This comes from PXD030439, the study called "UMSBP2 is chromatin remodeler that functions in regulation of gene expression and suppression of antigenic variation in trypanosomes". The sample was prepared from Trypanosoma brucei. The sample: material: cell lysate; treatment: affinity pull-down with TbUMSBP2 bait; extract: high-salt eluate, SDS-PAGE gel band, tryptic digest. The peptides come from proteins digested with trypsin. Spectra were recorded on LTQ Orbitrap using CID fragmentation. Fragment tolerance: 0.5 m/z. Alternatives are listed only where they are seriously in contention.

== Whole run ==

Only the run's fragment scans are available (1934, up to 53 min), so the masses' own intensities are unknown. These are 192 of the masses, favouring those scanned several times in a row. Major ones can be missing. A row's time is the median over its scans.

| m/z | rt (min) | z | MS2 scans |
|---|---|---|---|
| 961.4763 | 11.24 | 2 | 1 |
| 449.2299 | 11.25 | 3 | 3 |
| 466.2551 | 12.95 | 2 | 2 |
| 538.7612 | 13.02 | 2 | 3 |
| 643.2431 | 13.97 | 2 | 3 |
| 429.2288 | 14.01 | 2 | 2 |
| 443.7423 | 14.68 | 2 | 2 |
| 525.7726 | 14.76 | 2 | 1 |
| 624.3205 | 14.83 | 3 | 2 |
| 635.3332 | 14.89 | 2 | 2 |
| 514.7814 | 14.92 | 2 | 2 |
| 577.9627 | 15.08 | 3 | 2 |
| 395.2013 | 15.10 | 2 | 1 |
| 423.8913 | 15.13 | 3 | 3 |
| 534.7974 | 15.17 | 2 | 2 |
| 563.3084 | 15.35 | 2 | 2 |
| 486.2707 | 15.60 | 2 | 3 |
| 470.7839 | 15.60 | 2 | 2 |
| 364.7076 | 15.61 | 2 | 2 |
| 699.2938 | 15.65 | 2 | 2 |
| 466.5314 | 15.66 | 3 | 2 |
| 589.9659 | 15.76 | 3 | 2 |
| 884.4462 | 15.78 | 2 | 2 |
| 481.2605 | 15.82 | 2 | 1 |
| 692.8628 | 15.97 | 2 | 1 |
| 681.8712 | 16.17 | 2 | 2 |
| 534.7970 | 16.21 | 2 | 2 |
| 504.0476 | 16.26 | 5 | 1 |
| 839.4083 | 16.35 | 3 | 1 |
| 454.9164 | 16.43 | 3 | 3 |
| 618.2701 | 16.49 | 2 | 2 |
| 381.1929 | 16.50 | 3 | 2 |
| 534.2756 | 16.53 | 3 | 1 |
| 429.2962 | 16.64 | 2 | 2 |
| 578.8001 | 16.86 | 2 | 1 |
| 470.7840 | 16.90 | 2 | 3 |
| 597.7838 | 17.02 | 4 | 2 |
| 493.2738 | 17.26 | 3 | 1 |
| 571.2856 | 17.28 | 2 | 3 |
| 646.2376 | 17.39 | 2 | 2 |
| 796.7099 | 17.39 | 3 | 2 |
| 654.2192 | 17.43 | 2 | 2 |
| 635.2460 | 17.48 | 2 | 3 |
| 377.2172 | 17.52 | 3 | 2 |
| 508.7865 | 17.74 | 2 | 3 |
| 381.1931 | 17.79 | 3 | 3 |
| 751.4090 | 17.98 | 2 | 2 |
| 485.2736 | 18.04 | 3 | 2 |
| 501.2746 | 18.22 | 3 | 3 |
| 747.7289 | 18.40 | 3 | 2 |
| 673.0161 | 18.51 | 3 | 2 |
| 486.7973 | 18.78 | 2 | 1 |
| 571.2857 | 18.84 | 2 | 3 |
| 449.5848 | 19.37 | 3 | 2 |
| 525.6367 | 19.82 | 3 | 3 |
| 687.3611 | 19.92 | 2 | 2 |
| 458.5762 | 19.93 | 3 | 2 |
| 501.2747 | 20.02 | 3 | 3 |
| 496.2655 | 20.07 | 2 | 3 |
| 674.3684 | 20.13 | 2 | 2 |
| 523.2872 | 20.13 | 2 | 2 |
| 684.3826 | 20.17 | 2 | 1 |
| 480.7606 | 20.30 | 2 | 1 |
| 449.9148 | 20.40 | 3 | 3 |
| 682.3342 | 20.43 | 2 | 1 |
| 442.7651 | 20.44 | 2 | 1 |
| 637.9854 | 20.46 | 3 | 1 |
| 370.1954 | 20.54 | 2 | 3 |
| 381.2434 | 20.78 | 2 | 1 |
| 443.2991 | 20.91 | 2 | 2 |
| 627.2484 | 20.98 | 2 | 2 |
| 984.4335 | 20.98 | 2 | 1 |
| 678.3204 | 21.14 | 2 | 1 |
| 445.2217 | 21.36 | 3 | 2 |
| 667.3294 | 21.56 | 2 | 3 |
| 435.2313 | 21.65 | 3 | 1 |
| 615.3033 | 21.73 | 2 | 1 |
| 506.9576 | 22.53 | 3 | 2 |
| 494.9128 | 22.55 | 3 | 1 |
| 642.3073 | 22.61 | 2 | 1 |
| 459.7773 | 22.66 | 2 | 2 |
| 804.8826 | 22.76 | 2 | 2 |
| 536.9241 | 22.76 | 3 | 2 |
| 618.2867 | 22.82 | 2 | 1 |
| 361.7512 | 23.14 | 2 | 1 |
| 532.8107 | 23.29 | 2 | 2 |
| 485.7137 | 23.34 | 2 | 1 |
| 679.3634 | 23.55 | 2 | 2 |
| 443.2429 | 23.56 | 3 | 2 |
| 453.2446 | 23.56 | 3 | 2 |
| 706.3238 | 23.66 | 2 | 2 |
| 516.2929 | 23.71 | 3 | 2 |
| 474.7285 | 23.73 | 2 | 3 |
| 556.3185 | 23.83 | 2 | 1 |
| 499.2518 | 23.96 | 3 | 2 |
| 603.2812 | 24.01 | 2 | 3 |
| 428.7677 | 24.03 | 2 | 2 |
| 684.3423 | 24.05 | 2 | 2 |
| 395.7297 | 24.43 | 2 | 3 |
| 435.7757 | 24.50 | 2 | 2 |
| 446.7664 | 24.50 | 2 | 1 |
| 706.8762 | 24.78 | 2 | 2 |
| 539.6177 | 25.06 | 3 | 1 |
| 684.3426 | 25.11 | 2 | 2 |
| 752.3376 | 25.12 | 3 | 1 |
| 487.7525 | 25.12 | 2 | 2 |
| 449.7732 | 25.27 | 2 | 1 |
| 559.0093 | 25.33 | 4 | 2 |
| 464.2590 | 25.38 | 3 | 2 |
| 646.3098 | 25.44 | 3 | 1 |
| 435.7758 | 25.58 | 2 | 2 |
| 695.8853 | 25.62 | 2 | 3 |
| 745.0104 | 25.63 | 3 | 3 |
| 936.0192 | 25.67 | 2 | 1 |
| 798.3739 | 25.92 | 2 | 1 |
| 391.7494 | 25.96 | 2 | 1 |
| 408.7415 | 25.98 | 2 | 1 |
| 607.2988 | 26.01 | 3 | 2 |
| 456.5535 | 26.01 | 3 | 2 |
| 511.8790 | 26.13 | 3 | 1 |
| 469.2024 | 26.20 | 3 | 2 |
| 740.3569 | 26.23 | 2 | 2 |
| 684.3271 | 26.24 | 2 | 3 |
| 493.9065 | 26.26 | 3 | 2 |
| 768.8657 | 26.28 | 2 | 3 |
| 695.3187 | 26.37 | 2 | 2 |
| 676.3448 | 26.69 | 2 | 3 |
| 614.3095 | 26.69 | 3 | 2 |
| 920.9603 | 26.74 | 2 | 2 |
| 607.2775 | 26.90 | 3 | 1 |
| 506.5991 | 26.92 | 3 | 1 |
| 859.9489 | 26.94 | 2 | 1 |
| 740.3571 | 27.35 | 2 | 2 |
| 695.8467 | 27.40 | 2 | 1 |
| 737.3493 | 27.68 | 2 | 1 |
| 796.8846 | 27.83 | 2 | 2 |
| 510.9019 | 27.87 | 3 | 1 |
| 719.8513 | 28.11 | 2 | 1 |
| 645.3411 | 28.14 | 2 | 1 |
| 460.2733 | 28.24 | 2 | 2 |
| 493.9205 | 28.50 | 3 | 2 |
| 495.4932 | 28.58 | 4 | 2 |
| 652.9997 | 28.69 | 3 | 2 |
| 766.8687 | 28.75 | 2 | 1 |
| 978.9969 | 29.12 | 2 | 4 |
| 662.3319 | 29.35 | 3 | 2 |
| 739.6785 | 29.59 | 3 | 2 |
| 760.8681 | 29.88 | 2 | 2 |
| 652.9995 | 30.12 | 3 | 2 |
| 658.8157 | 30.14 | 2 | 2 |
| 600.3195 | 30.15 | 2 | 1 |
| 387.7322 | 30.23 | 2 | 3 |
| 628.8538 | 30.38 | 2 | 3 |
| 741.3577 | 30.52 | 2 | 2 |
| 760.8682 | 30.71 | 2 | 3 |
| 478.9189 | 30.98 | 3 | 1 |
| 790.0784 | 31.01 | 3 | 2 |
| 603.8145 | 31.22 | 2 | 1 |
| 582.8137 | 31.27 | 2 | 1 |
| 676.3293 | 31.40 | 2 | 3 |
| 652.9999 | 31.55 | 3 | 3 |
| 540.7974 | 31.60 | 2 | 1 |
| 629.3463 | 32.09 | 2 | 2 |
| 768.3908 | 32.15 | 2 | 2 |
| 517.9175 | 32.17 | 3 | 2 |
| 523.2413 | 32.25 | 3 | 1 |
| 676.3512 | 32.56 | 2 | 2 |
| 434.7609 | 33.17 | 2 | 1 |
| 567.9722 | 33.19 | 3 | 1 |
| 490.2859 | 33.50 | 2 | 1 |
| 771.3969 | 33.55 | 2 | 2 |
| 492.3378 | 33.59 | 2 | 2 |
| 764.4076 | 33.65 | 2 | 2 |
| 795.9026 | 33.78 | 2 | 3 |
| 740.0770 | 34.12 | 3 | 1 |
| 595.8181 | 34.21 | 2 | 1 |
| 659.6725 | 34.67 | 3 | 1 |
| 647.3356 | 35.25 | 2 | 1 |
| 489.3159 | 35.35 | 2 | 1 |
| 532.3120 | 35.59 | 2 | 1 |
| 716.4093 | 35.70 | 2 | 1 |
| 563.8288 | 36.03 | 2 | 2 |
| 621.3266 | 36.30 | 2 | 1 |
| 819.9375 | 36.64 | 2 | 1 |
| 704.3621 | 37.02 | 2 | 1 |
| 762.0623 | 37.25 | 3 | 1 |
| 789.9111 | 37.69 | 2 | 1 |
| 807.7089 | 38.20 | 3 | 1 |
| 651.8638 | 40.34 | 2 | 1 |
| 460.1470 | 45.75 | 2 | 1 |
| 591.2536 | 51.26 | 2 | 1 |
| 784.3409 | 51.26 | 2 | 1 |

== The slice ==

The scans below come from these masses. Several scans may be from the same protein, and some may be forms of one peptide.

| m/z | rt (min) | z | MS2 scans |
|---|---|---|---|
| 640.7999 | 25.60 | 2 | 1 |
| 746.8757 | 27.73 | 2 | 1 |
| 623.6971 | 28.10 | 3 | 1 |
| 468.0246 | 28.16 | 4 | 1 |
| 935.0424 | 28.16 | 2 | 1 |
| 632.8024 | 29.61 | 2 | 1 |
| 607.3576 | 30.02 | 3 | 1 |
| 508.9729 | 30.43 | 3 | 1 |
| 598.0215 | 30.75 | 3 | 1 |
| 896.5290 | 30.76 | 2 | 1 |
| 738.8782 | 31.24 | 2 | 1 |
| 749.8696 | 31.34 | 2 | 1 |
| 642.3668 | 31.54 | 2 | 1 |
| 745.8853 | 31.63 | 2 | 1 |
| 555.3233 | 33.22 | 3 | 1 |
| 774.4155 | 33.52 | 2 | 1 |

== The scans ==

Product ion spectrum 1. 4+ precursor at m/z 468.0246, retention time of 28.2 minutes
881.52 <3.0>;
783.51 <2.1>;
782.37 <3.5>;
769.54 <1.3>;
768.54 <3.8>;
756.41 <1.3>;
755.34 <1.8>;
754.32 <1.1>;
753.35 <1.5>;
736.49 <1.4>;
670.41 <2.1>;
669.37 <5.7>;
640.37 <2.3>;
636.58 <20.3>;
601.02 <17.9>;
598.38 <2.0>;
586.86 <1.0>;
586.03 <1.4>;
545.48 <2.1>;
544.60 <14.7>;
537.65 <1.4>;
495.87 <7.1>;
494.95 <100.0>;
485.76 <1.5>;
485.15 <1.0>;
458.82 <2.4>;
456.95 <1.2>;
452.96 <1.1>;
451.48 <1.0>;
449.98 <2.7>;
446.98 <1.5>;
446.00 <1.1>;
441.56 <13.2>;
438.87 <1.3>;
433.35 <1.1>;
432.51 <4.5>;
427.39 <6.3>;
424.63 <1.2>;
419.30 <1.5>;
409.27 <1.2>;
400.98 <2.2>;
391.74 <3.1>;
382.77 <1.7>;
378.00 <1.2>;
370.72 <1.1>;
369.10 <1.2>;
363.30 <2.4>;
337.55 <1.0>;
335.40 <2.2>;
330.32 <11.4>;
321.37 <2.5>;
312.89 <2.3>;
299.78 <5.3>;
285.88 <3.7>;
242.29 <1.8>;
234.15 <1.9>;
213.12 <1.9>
Proposed sequence: IKNELALVPAESLKESK [confident]
Annotation:
b5²⁺ 299.78
y9³⁺ 330.32
b6²⁺ 335.40
b7²⁺ 391.74
b8²⁺ 441.56
y9²⁺ 494.95
y10²⁺ 544.60
y11²⁺ 601.02
y12²⁺ 636.58
b6 669.37
b6 13C 670.41
b7 782.37
b7 13C 783.51
b8 881.52

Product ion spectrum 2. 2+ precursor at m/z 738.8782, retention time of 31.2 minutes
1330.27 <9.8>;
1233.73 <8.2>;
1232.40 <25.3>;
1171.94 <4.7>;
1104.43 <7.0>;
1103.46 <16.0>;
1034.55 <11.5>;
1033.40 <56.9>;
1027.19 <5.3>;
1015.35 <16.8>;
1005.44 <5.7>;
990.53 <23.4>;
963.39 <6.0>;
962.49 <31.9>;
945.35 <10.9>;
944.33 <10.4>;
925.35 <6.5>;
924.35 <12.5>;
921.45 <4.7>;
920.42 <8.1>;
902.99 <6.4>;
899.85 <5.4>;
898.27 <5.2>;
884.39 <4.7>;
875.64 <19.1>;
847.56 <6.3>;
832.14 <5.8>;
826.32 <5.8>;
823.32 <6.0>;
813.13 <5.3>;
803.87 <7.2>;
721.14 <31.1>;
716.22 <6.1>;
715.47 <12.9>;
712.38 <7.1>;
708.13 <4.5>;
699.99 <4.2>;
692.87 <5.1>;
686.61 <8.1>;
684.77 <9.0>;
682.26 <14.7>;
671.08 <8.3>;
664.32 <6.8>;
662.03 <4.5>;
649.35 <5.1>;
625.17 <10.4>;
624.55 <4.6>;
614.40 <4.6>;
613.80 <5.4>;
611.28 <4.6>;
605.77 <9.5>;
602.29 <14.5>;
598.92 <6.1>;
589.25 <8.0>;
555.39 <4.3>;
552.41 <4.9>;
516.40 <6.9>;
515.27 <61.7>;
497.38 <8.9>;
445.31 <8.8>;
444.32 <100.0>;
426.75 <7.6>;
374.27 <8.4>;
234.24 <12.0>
Proposed sequence: IMELDC(cam)TVAPLSK [confident]
Annotation:
y2 234.24
b3 374.27
y4 444.32
y4 13C 445.31
y5-H2O 497.38
y5 515.27
y5 13C 516.40
y10²⁺ 552.41
b5 602.29
y6 614.40
y12²⁺ 682.26
y7 715.47
y8 875.64
b8-H2O 944.33
b8 962.49
b8 13C 963.39
y9 990.53
a9 1005.44
b9-H2O 1015.35
b9 1033.40
b9 13C 1034.55
y10 1103.46
y10 13C 1104.43
y11 1232.40

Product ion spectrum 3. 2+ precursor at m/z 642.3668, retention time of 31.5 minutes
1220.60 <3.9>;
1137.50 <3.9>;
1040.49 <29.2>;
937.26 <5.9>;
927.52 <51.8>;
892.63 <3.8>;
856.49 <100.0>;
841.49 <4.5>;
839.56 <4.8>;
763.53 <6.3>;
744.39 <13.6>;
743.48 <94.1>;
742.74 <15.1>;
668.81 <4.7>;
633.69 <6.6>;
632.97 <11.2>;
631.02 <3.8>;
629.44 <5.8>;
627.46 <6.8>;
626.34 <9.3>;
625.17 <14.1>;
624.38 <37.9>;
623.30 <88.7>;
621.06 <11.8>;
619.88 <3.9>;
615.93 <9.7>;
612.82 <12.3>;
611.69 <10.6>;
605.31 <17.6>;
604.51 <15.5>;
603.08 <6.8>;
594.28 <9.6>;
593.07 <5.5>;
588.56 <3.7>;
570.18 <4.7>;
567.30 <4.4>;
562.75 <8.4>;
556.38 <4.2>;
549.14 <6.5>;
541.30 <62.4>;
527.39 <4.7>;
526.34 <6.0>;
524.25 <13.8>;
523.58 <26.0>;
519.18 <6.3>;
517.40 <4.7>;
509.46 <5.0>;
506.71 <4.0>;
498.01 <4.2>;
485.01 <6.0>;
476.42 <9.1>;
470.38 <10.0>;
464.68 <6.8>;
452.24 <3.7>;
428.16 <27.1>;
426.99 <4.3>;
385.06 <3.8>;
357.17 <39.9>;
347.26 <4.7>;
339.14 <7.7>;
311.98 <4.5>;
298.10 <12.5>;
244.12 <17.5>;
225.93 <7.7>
Proposed sequence: NELALVPAESLK [confident]
Annotation:
b2 244.12
b3-H2O 339.14
y3 347.26
b3 357.17
b4 428.16
y4 476.42
b5-NH3 524.25
b5 541.30
b6-NH3 623.30
b6-NH3 13C 624.38
y7 743.48
y7 13C 744.39
y8-NH3 839.56
y8 856.49
y9 927.52
y10 1040.49
b11 1137.50

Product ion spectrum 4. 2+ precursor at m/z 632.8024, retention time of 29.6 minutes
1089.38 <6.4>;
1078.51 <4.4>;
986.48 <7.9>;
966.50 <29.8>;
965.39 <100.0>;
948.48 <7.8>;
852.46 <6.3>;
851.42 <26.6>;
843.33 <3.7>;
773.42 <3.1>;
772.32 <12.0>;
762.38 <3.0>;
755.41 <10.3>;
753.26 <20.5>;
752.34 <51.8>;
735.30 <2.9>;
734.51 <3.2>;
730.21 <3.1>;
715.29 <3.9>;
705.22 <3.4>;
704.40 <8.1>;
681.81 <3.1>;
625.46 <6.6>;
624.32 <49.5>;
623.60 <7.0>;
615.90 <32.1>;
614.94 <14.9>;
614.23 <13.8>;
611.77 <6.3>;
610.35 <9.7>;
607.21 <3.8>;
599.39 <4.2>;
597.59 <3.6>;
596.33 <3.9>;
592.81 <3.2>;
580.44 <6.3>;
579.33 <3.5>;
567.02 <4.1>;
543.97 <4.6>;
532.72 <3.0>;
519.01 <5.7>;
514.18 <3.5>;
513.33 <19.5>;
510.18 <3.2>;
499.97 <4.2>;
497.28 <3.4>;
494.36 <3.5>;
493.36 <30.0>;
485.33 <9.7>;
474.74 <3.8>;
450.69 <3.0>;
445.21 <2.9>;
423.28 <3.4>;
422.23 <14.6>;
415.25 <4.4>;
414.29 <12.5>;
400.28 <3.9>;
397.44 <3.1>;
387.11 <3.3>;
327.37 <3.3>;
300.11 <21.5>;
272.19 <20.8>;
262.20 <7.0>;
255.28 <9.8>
Proposed sequence: WLNVQMAC(cam)SR [confident]
Annotation:
y2 262.20
a2 272.19
b2 300.11
b3 414.29
b3 13C 415.25
y3 422.23
y3 13C 423.28
a4 485.33
y4 493.36
y4 13C 494.36
b4 513.33
b4 13C 514.18
y5-NH3 607.21
y5 624.32
y5 13C 625.46
y6 752.34
y6 13C 753.26
b6-NH3 755.41
b6 772.32
b6 13C 773.42
y7 851.42
y7 13C 852.46
y8-NH3 948.48
y8 965.39
y8 13C 966.50
b8-NH3 986.48
y9 1078.51

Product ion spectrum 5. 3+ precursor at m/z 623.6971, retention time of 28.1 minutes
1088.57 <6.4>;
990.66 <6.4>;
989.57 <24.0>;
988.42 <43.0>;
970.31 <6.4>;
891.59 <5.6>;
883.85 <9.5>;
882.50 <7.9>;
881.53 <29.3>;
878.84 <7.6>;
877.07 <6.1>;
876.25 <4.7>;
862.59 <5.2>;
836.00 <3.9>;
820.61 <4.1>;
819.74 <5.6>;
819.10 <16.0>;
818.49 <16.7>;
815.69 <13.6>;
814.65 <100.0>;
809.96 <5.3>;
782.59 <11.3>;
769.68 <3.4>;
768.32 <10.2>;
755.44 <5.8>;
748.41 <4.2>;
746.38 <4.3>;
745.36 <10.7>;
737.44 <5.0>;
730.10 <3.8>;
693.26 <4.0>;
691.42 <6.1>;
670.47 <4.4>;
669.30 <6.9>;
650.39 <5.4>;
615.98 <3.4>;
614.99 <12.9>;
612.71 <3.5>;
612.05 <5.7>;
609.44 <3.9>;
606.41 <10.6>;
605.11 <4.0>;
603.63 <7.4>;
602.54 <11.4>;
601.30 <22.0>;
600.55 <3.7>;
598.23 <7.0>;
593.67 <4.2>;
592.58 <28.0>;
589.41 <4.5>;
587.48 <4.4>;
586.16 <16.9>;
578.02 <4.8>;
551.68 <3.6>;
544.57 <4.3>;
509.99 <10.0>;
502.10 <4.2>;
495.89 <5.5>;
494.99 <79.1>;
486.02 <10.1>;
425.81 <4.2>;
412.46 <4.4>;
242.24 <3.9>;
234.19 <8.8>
Same neutral mass as scan 1, at another charge and at about the same time. The peaks in common include scan 1's b6, b7, b8, y9²⁺ and y11²⁺.
Proposed sequence: IKNELALVPAESLKESK [confident]
Annotation:
y2 234.19
b2 242.24
y9-H2O²⁺ 486.02
y9²⁺ 494.99
y16³⁺ or y5-H2O 586.16
b5 598.23
y11²⁺ 601.30
b6 669.30
y6 691.42
b14-H2O²⁺ or b14-NH3²⁺ 745.36
b7 782.59
y15²⁺ 814.65
b15²⁺ 818.49
b8 881.53
b8 13C 882.50
y8 891.59
y9 988.42
y9 13C 989.57

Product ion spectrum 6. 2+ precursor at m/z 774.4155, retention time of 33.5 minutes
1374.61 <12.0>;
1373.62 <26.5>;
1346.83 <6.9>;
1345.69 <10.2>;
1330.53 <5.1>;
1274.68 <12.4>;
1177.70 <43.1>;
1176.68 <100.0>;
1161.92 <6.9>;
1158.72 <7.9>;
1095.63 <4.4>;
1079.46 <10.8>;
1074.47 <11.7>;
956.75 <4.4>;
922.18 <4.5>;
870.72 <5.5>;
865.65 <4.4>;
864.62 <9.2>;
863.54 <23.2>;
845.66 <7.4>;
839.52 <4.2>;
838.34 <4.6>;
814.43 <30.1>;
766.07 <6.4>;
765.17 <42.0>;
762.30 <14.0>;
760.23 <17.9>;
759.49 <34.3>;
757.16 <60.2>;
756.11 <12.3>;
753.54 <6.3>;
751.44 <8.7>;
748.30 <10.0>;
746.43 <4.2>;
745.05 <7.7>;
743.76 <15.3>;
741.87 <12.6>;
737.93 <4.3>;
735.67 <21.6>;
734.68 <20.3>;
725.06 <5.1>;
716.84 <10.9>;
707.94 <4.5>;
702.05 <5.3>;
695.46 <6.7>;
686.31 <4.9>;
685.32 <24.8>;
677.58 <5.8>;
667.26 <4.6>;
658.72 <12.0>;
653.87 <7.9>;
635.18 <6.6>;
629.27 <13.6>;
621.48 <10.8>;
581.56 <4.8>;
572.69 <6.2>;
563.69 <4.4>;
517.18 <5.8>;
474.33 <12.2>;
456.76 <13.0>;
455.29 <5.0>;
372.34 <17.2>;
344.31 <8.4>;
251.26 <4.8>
Proposed sequence: SAGRPSEELFSLVR [confident]
Annotation:
a4 344.31
b4 372.34
y4 474.33
y5 621.48
b7 685.32
b7 13C 686.31
y12²⁺ 695.46
y6 734.68
prec-H2O²⁺ 765.17
b8 814.43
y7-H2O 845.66
y7 863.54
y7 13C 864.62
b10 1074.47
y10-H2O 1158.72
y10 1176.68
y10 13C 1177.70
b12 1274.68
b13 1373.62
b13 13C 1374.61

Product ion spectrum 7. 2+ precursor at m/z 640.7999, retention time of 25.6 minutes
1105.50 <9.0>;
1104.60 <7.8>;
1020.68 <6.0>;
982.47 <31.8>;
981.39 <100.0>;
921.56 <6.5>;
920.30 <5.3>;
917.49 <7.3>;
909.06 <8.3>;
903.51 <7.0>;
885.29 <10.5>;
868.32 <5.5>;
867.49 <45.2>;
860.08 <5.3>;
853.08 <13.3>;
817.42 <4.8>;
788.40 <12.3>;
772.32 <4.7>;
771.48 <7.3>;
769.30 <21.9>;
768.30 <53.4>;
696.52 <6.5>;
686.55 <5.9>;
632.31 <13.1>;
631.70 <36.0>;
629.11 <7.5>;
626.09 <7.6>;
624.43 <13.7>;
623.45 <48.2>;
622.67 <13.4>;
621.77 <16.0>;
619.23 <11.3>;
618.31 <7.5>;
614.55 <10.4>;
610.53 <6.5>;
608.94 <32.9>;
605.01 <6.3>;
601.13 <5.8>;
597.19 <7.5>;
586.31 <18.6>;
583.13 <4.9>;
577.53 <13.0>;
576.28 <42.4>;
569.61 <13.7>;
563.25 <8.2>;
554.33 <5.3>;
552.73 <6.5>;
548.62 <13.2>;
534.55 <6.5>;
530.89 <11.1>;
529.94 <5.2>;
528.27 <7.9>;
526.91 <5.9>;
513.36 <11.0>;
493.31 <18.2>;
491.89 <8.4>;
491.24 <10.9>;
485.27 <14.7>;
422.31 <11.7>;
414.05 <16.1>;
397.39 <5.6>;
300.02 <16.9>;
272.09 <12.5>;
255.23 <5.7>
Against scan 4, the neutral mass is about 15.99 Da heavier. The peaks in common include that scan's b2, b3, b4, y3 and y4. Moved by the same mass: scan 4's b6 to 788.40, y6 to 768.30, y7 to 867.49, y8 to 981.39.
Proposed sequence: WLNVQM(ox)AC(cam)SR [confident]
Annotation:
a2 272.09
b2 300.02
b3 414.05
y3 422.31
a4 485.27
y8²⁺ 491.24
y4 493.31
b4 513.36
prec-H2O²⁺ 631.70
y6 768.30
y6 13C 769.30
b6-NH3 771.48
b6-NH3 13C 772.32
b6 788.40
y7 867.49
y7 13C 868.32
y8 981.39
y8 13C 982.47

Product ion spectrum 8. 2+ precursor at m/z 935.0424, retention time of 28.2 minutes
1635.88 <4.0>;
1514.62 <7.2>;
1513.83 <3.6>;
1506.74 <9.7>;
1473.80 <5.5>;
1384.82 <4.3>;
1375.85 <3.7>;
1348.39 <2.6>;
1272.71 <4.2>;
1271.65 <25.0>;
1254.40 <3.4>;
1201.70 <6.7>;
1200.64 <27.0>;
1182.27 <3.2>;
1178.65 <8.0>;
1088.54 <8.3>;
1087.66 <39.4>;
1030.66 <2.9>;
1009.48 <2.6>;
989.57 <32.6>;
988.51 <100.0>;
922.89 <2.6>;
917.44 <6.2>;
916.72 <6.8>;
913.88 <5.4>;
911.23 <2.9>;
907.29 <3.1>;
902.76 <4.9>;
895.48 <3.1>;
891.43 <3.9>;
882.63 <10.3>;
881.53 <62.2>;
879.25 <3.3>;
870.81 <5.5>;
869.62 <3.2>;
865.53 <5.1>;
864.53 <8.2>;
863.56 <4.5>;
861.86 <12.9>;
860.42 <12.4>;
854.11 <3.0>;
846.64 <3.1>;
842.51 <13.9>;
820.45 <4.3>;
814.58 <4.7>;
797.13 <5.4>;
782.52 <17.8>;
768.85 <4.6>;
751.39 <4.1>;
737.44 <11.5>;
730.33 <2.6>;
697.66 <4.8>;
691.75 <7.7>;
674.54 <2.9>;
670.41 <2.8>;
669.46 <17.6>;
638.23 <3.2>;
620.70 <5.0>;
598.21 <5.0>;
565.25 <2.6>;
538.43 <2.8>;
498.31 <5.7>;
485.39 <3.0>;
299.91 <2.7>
Same neutral mass as scan 5, at another charge and at about the same time. The peaks in common include that scan's b5, b6, b7, b8, y8, y9 and y15²⁺.
Proposed sequence: IKNELALVPAESLKESK [confident]
Annotation:
b4 485.39
b5 598.21
b6 669.46
b6 13C 670.41
b7 782.52
y15²⁺ 814.58
y7 820.45
b16²⁺ 861.86
b8-H2O 863.56
b8-NH3 864.53
b8-NH3 13C 865.53
b8 881.53
b8 13C 882.63
y8 891.43
y9 988.51
y9 13C 989.57
y10 1087.66
y10 13C 1088.54
b11 1178.65
y11 1200.64
y11 13C 1201.70
y12 1271.65
y12 13C 1272.71
y13 1384.82
b14 1506.74
y14 1513.83
b15 1635.88

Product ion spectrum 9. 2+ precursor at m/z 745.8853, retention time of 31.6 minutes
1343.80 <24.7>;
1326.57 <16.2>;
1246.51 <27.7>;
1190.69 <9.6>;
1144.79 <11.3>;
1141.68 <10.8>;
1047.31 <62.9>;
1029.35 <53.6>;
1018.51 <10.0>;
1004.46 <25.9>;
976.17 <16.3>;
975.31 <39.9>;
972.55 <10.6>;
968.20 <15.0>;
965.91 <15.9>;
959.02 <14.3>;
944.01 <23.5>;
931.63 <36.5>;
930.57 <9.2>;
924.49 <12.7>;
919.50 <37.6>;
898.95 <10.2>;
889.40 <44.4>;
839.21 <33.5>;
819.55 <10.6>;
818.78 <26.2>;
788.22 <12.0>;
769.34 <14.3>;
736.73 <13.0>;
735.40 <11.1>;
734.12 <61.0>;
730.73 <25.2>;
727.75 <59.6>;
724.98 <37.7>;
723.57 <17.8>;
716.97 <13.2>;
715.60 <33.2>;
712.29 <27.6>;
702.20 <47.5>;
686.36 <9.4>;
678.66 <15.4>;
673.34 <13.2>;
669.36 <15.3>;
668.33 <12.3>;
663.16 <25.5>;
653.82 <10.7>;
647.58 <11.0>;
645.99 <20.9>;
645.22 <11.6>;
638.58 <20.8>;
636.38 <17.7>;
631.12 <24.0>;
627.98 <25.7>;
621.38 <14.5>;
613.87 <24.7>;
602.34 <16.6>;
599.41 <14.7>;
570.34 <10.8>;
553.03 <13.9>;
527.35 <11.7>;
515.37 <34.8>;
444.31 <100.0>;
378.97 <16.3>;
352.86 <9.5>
Relative to scan 2, the neutral mass is about 14.01 Da heavier. Shared peaks include scan 2's b5, y4, y5 and y7. Shifted by that mass: that scan's b9 to 1047.31, y8 to 889.40, y9 to 1004.46, y11 to 1246.51.
Proposed sequence: IMELDC(pam)TVAPLSK [likely]
Annotation:
y4 444.31
y5 515.37
b5 602.34
y7 715.60
prec-H2O²⁺ 736.73
y8 889.40
y9 1004.46
b9-H2O 1029.35
b9 1047.31
y11 1246.51
b12-H2O 1326.57

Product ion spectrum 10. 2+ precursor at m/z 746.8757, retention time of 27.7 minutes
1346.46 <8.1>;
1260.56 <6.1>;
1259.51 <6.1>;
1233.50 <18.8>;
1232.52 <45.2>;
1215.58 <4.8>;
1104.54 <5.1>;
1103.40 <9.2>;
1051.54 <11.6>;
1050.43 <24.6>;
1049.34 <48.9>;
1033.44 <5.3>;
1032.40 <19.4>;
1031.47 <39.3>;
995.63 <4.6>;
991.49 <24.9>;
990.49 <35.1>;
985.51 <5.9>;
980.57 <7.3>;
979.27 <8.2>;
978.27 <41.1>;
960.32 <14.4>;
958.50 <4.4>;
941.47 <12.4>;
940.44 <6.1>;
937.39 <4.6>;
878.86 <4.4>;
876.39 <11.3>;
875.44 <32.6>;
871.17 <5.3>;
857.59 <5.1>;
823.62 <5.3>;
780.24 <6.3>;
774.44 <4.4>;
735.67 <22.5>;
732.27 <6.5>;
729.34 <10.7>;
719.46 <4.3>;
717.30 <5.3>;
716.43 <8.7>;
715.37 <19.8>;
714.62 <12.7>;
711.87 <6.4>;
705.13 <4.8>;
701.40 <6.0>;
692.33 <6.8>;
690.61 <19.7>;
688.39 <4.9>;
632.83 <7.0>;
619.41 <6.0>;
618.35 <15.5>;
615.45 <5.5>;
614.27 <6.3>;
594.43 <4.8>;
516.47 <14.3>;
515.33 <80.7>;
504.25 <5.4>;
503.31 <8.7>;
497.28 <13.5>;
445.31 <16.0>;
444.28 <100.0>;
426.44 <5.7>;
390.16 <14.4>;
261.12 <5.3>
Compared with scan 2, the neutral mass is about 16.00 Da heavier. The peaks in common include that scan's y4, y5, y6, y7, y8, y9 and y11. Shifted by that mass, divided by the ion's charge: that scan's b3 to 390.16, b5 to 618.35, b8 to 978.27, b9 to 1049.34, y12²⁺ to 690.61.
Proposed sequence: IM(ox)ELDC(cam)TVAPLSK [confident]
Annotation:
b2 261.12
b3 390.16
y4 444.28
y4 13C 445.31
y5-H2O 497.28
b4 503.31
y5 515.33
y5 13C 516.47
y6 614.27
b5 618.35
b5 13C 619.41
y12²⁺ 690.61
y7 715.37
y7 13C 716.43
y8 875.44
y8 13C 876.39
b8-H2O 960.32
b8 978.27
b8 13C 979.27
y9 990.49
y9 13C 991.49
b9-H2O 1031.47
b9-H2O 13C 1032.40
b9 1049.34
b9 13C 1050.43
y11-NH3 1215.58
y11 1232.52
y11 13C 1233.50
b11 1259.51

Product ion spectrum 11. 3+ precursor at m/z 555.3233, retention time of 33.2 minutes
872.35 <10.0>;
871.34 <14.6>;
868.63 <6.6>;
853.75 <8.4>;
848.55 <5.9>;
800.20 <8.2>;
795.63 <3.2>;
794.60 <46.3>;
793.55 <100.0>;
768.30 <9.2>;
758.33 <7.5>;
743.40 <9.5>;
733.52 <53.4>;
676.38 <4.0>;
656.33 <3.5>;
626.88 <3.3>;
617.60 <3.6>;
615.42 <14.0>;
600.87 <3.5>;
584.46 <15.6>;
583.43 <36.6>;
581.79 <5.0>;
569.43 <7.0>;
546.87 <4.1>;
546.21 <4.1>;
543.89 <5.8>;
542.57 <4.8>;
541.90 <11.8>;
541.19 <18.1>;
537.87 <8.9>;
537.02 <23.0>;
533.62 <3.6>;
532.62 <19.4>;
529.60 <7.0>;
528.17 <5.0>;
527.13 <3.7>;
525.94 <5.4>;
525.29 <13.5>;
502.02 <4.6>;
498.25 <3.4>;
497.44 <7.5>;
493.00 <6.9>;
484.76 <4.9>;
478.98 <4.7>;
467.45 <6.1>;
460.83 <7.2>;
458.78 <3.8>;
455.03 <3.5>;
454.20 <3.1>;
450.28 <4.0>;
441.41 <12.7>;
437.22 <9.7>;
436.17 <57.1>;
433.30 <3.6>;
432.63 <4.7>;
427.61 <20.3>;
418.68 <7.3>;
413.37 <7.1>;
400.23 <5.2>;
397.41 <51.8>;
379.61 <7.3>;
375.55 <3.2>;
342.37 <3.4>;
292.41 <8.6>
Proposed sequence: GASSQALQGAPLPVVIR [confident]
Annotation:
y5²⁺ 292.41
y7²⁺ 397.41
b10²⁺ 436.17
y10²⁺ 525.29
b12²⁺ 541.19
y5 583.43
y5 13C 584.46
b7 615.42
y12²⁺ 617.60
b8 743.40
y15²⁺ 768.30
y7 793.55
y7 13C 794.60
b10 871.34
b10 13C 872.35

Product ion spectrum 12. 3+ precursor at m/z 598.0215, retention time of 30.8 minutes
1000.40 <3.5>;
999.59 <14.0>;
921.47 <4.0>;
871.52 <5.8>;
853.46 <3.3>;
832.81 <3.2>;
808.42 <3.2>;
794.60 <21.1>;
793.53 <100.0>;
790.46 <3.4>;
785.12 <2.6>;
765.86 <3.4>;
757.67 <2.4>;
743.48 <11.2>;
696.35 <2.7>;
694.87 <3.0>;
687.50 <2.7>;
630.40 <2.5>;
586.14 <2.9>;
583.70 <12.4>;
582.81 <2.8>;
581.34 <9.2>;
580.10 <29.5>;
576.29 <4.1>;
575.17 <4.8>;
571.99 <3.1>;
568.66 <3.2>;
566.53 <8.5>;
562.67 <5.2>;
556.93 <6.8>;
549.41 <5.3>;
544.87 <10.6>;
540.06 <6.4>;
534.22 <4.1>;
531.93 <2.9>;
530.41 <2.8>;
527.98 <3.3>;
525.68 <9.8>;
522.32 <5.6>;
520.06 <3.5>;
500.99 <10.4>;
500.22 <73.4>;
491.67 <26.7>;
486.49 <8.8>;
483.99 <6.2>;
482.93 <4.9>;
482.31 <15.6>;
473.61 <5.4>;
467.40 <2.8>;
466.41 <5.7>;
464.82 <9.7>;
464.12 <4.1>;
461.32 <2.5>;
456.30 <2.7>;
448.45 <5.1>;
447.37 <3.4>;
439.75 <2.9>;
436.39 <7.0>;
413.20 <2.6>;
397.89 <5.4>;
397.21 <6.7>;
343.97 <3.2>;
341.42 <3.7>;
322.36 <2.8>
Against scan 11, this peptide measures about 128.09 Da heavier. Shared peaks include scan 11's y7 and y10²⁺. Shifted by that mass, divided by the ion's charge: scan 11's b7 to 743.48 (b8 here), b8 to 871.52 (b9 here), b10 to 999.59 (b11 here), b10²⁺ to 500.22 (b11²⁺ here), y7²⁺ to 461.32 (y9²⁺ here).
Proposed sequence: KGASSQALQGAPLPVVIR [confident]
Annotation:
b9²⁺ 436.39
y9²⁺ 461.32
b10²⁺ 464.82
y4 486.49
b11-H2O²⁺ or b11-NH3²⁺ 491.67
b11²⁺ 500.22
y10²⁺ 525.68
b7 630.40
b8 743.48
y7 793.53
y7 13C 794.60
b9 871.52
b11 999.59
b11 13C 1000.40

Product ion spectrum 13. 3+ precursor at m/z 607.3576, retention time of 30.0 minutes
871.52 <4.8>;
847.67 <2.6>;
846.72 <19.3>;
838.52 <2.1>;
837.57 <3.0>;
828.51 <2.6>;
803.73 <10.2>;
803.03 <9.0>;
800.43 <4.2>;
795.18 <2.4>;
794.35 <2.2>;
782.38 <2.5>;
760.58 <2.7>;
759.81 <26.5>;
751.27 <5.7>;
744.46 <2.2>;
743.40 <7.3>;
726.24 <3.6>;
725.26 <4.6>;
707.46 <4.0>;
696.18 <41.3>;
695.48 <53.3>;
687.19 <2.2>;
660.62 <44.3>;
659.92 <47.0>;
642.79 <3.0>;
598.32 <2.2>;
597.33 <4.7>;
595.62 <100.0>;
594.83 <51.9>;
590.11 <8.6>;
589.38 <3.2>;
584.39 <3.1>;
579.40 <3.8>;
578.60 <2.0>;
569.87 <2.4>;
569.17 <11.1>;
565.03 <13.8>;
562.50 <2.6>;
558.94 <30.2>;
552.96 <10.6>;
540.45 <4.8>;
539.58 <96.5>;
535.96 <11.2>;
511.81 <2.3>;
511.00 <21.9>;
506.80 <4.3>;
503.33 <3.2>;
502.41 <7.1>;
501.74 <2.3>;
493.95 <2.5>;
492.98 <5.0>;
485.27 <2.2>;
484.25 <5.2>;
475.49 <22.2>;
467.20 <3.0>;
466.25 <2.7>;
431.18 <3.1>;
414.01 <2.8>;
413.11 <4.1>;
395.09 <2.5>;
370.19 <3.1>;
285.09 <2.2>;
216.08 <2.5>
Compared with scan 11, this peptide measures about 156.10 Da heavier. The peaks in common include that scan's b8 and b10. Shifted by that mass, divided by the ion's charge: that scan's y7²⁺ to 475.49 (y8²⁺ here), y12²⁺ to 695.48 (y13²⁺ here), y15²⁺ to 846.72 (y16²⁺ here).
Proposed sequence: GASSQALQGAPLPVVIRR [confident]
Annotation:
b3 216.08
b5 431.18
y8²⁺ 475.49
y9²⁺ 511.00
y15³⁺ 535.96
y10²⁺ 539.58
y16³⁺ 565.03
b13²⁺ 590.11
b7-H2O 597.33
y12²⁺ 659.92
y13²⁺ 695.48
b8 743.40
b8 13C 744.46
y14²⁺ 759.81
b9 800.43
y15²⁺ 803.03
y16²⁺ 846.72
b10 871.52

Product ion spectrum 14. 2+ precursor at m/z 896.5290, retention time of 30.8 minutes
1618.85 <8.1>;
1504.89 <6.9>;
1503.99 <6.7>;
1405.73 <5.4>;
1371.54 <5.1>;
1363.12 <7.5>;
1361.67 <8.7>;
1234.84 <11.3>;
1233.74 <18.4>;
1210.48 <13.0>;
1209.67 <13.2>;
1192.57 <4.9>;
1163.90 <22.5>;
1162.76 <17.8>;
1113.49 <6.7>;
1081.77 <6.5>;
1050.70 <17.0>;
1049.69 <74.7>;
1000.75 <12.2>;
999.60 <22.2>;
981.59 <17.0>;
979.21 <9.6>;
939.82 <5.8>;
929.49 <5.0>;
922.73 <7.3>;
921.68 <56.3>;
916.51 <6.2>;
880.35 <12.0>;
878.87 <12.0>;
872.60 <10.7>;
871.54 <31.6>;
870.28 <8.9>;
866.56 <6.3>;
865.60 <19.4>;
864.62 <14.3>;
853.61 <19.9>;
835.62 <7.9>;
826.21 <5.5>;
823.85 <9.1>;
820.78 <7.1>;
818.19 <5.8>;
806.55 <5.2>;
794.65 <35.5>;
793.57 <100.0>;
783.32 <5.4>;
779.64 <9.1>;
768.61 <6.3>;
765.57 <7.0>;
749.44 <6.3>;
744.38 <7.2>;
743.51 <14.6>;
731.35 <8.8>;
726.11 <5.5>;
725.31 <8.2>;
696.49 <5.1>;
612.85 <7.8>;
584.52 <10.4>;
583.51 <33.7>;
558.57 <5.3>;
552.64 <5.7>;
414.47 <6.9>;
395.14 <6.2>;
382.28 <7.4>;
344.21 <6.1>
Same neutral mass as scan 12, at another charge and at about the same time. Recurring here: scan 12's b8, b9, b11 and y7.
Proposed sequence: KGASSQALQGAPLPVVIR [confident]
Annotation:
b4 344.21
y5 583.51
y5 13C 584.52
y6 696.49
y14²⁺ or b8-H2O 725.31
b8 743.51
b8 13C 744.38
y15²⁺ 768.61
y7 793.57
y7 13C 794.65
b9-H2O 853.61
y8 864.62
b9 871.54
b9 13C 872.60
y9 921.68
y9 13C 922.73
b11-H2O 981.59
b11 999.60
b11 13C 1000.75
y10 1049.69
y10 13C 1050.70
y11 1162.76
b13 1209.67
y12 1233.74
y12 13C 1234.84
b15 1405.73
b16 1504.89

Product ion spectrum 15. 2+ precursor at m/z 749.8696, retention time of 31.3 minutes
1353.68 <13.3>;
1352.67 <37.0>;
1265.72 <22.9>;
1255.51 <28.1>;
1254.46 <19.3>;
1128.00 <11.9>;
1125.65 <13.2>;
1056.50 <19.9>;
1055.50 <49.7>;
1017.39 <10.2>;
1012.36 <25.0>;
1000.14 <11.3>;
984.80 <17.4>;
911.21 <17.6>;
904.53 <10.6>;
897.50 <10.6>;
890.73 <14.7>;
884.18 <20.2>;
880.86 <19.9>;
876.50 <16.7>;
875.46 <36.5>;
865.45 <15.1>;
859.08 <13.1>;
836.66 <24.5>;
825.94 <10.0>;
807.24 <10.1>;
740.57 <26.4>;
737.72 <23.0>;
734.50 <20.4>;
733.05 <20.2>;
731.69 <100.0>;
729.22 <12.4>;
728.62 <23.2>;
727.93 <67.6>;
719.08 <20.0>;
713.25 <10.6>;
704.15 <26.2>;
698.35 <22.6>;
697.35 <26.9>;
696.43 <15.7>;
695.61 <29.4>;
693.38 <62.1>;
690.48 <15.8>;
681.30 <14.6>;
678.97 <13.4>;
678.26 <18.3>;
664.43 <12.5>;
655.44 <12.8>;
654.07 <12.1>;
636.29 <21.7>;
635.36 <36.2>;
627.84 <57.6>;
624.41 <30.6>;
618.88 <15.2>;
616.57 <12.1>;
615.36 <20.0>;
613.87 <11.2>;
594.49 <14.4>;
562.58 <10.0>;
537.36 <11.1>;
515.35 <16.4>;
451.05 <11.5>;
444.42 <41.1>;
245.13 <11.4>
Against scan 2, this peptide measures about 21.98 Da heavier. The peaks in common include scan 2's y4, y5 and y8. Shifted by that mass: that scan's b5 to 624.41, b9 to 1055.50, y9 to 1012.36, y10 to 1125.65, y11 to 1254.46.
Proposed sequence: IMELDC(cam)TVAPLSK and a sodium ion in place of a proton (+21.982 Da), position not fixed by the fragments [probable]
Annotation:
b2 245.13
y4 444.42
y5 515.35
b5 624.41
y11²⁺ 627.84
y12²⁺ 693.38
y8 875.46
y8 13C 876.50
y9 1012.36
b9 1055.50
b9 13C 1056.50
y10 1125.65
y11 1254.46
b11 1265.72
b12 1352.67
b12 13C 1353.68

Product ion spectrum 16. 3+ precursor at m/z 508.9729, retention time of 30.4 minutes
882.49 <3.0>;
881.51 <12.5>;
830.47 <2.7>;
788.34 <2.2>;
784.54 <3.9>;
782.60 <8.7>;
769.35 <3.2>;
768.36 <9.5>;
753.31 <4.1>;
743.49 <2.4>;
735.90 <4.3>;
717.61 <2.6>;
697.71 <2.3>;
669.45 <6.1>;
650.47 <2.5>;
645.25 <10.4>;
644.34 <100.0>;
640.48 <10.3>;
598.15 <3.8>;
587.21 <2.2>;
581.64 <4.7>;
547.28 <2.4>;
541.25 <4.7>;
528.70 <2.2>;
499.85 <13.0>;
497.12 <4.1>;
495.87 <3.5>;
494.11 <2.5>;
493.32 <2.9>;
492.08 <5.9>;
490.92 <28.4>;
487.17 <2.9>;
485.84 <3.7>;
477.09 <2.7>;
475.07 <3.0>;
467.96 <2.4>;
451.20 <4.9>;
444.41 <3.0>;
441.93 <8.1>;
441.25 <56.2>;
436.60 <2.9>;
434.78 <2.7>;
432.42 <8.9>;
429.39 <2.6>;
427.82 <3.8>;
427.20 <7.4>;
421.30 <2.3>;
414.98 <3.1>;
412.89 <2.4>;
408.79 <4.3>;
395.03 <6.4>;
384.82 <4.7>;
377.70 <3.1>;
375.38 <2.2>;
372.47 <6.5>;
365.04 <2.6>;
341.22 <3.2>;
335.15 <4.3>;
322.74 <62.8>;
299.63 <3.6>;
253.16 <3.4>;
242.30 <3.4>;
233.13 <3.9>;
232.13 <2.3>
Relative to scan 3, the neutral mass is about 241.18 Da heavier. Shared peaks include scan 3's y7. Moved by the same mass: scan 3's b4 to 669.45 (b6 here), b5 to 782.60 (b7 here).
Proposed sequence: IKNELALVPAESLK [probable]
Annotation:
y6²⁺ 322.74
b8-H2O²⁺ 432.42
b8²⁺ 441.25
y5 547.28
y6 644.34
y6 13C 645.25
b6 669.45
y7 743.49
b7 782.60
b8 881.51
b8 13C 882.49

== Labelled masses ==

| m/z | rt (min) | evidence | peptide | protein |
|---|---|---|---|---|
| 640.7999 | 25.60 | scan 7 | WLNVQM(ox)AC(cam)SR | Flagellar attachment zone protein 1 conserved domain-containing protein (Q38FS0) |
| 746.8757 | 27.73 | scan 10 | IM(ox)ELDC(cam)TVAPLSK | Flagellar attachment zone protein 1 conserved domain-containing protein (Q38FS0) |
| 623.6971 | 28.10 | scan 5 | IKNELALVPAESLKESK | Flagellar attachment zone protein 1 conserved domain-containing protein (Q38FS0) |
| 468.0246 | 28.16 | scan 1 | IKNELALVPAESLKESK | Flagellar attachment zone protein 1 conserved domain-containing protein (Q38FS0) |
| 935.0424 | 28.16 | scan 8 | IKNELALVPAESLKESK | Flagellar attachment zone protein 1 conserved domain-containing protein (Q38FS0) |
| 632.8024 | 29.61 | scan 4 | WLNVQMAC(cam)SR | Flagellar attachment zone protein 1 conserved domain-containing protein (Q38FS0) |
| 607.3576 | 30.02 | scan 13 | GASSQALQGAPLPVVIRR | Flagellar attachment zone protein 1 conserved domain-containing protein (Q38FS0) |
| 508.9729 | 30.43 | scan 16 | IKNELALVPAESLK | Flagellar attachment zone protein 1 conserved domain-containing protein (Q38FS0) |
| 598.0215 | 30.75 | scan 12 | KGASSQALQGAPLPVVIR | Flagellar attachment zone protein 1 conserved domain-containing protein (Q38FS0) |
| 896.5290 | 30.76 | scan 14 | KGASSQALQGAPLPVVIR | Flagellar attachment zone protein 1 conserved domain-containing protein (Q38FS0) |
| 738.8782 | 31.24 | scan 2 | IMELDC(cam)TVAPLSK | Flagellar attachment zone protein 1 conserved domain-containing protein (Q38FS0) |
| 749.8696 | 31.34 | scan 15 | IMELDC(cam)TVAPLSK, carrying a sodium ion in place of a proton (+21.982 Da) at an undetermined site | Flagellar attachment zone protein 1 conserved domain-containing protein (Q38FS0) |
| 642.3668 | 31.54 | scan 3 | NELALVPAESLK | Flagellar attachment zone protein 1 conserved domain-containing protein (Q38FS0) |
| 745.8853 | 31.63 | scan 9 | IMELDC(pam)TVAPLSK (uncertain) | Flagellar attachment zone protein 1 conserved domain-containing protein (Q38FS0), if the peptide is right |
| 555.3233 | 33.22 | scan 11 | GASSQALQGAPLPVVIR | Flagellar attachment zone protein 1 conserved domain-containing protein (Q38FS0) |
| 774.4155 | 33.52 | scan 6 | SAGRPSEELFSLVR | Flagellar attachment zone protein 1 conserved domain-containing protein (Q38FS0) |

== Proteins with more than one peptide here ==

- Scans 1, 2, 3, 4, 5, 6, 7, 8, 10, 11, 12, 13, 14, 15 and 16: 9 peptides of Flagellar attachment zone protein 1 conserved domain-containing protein (Tb09.160.1160, Q38FS0). These scans cover residues 145-158, 188-200, 206-222 and 224-252 of its 757 residues. Scan 9 may belong here too.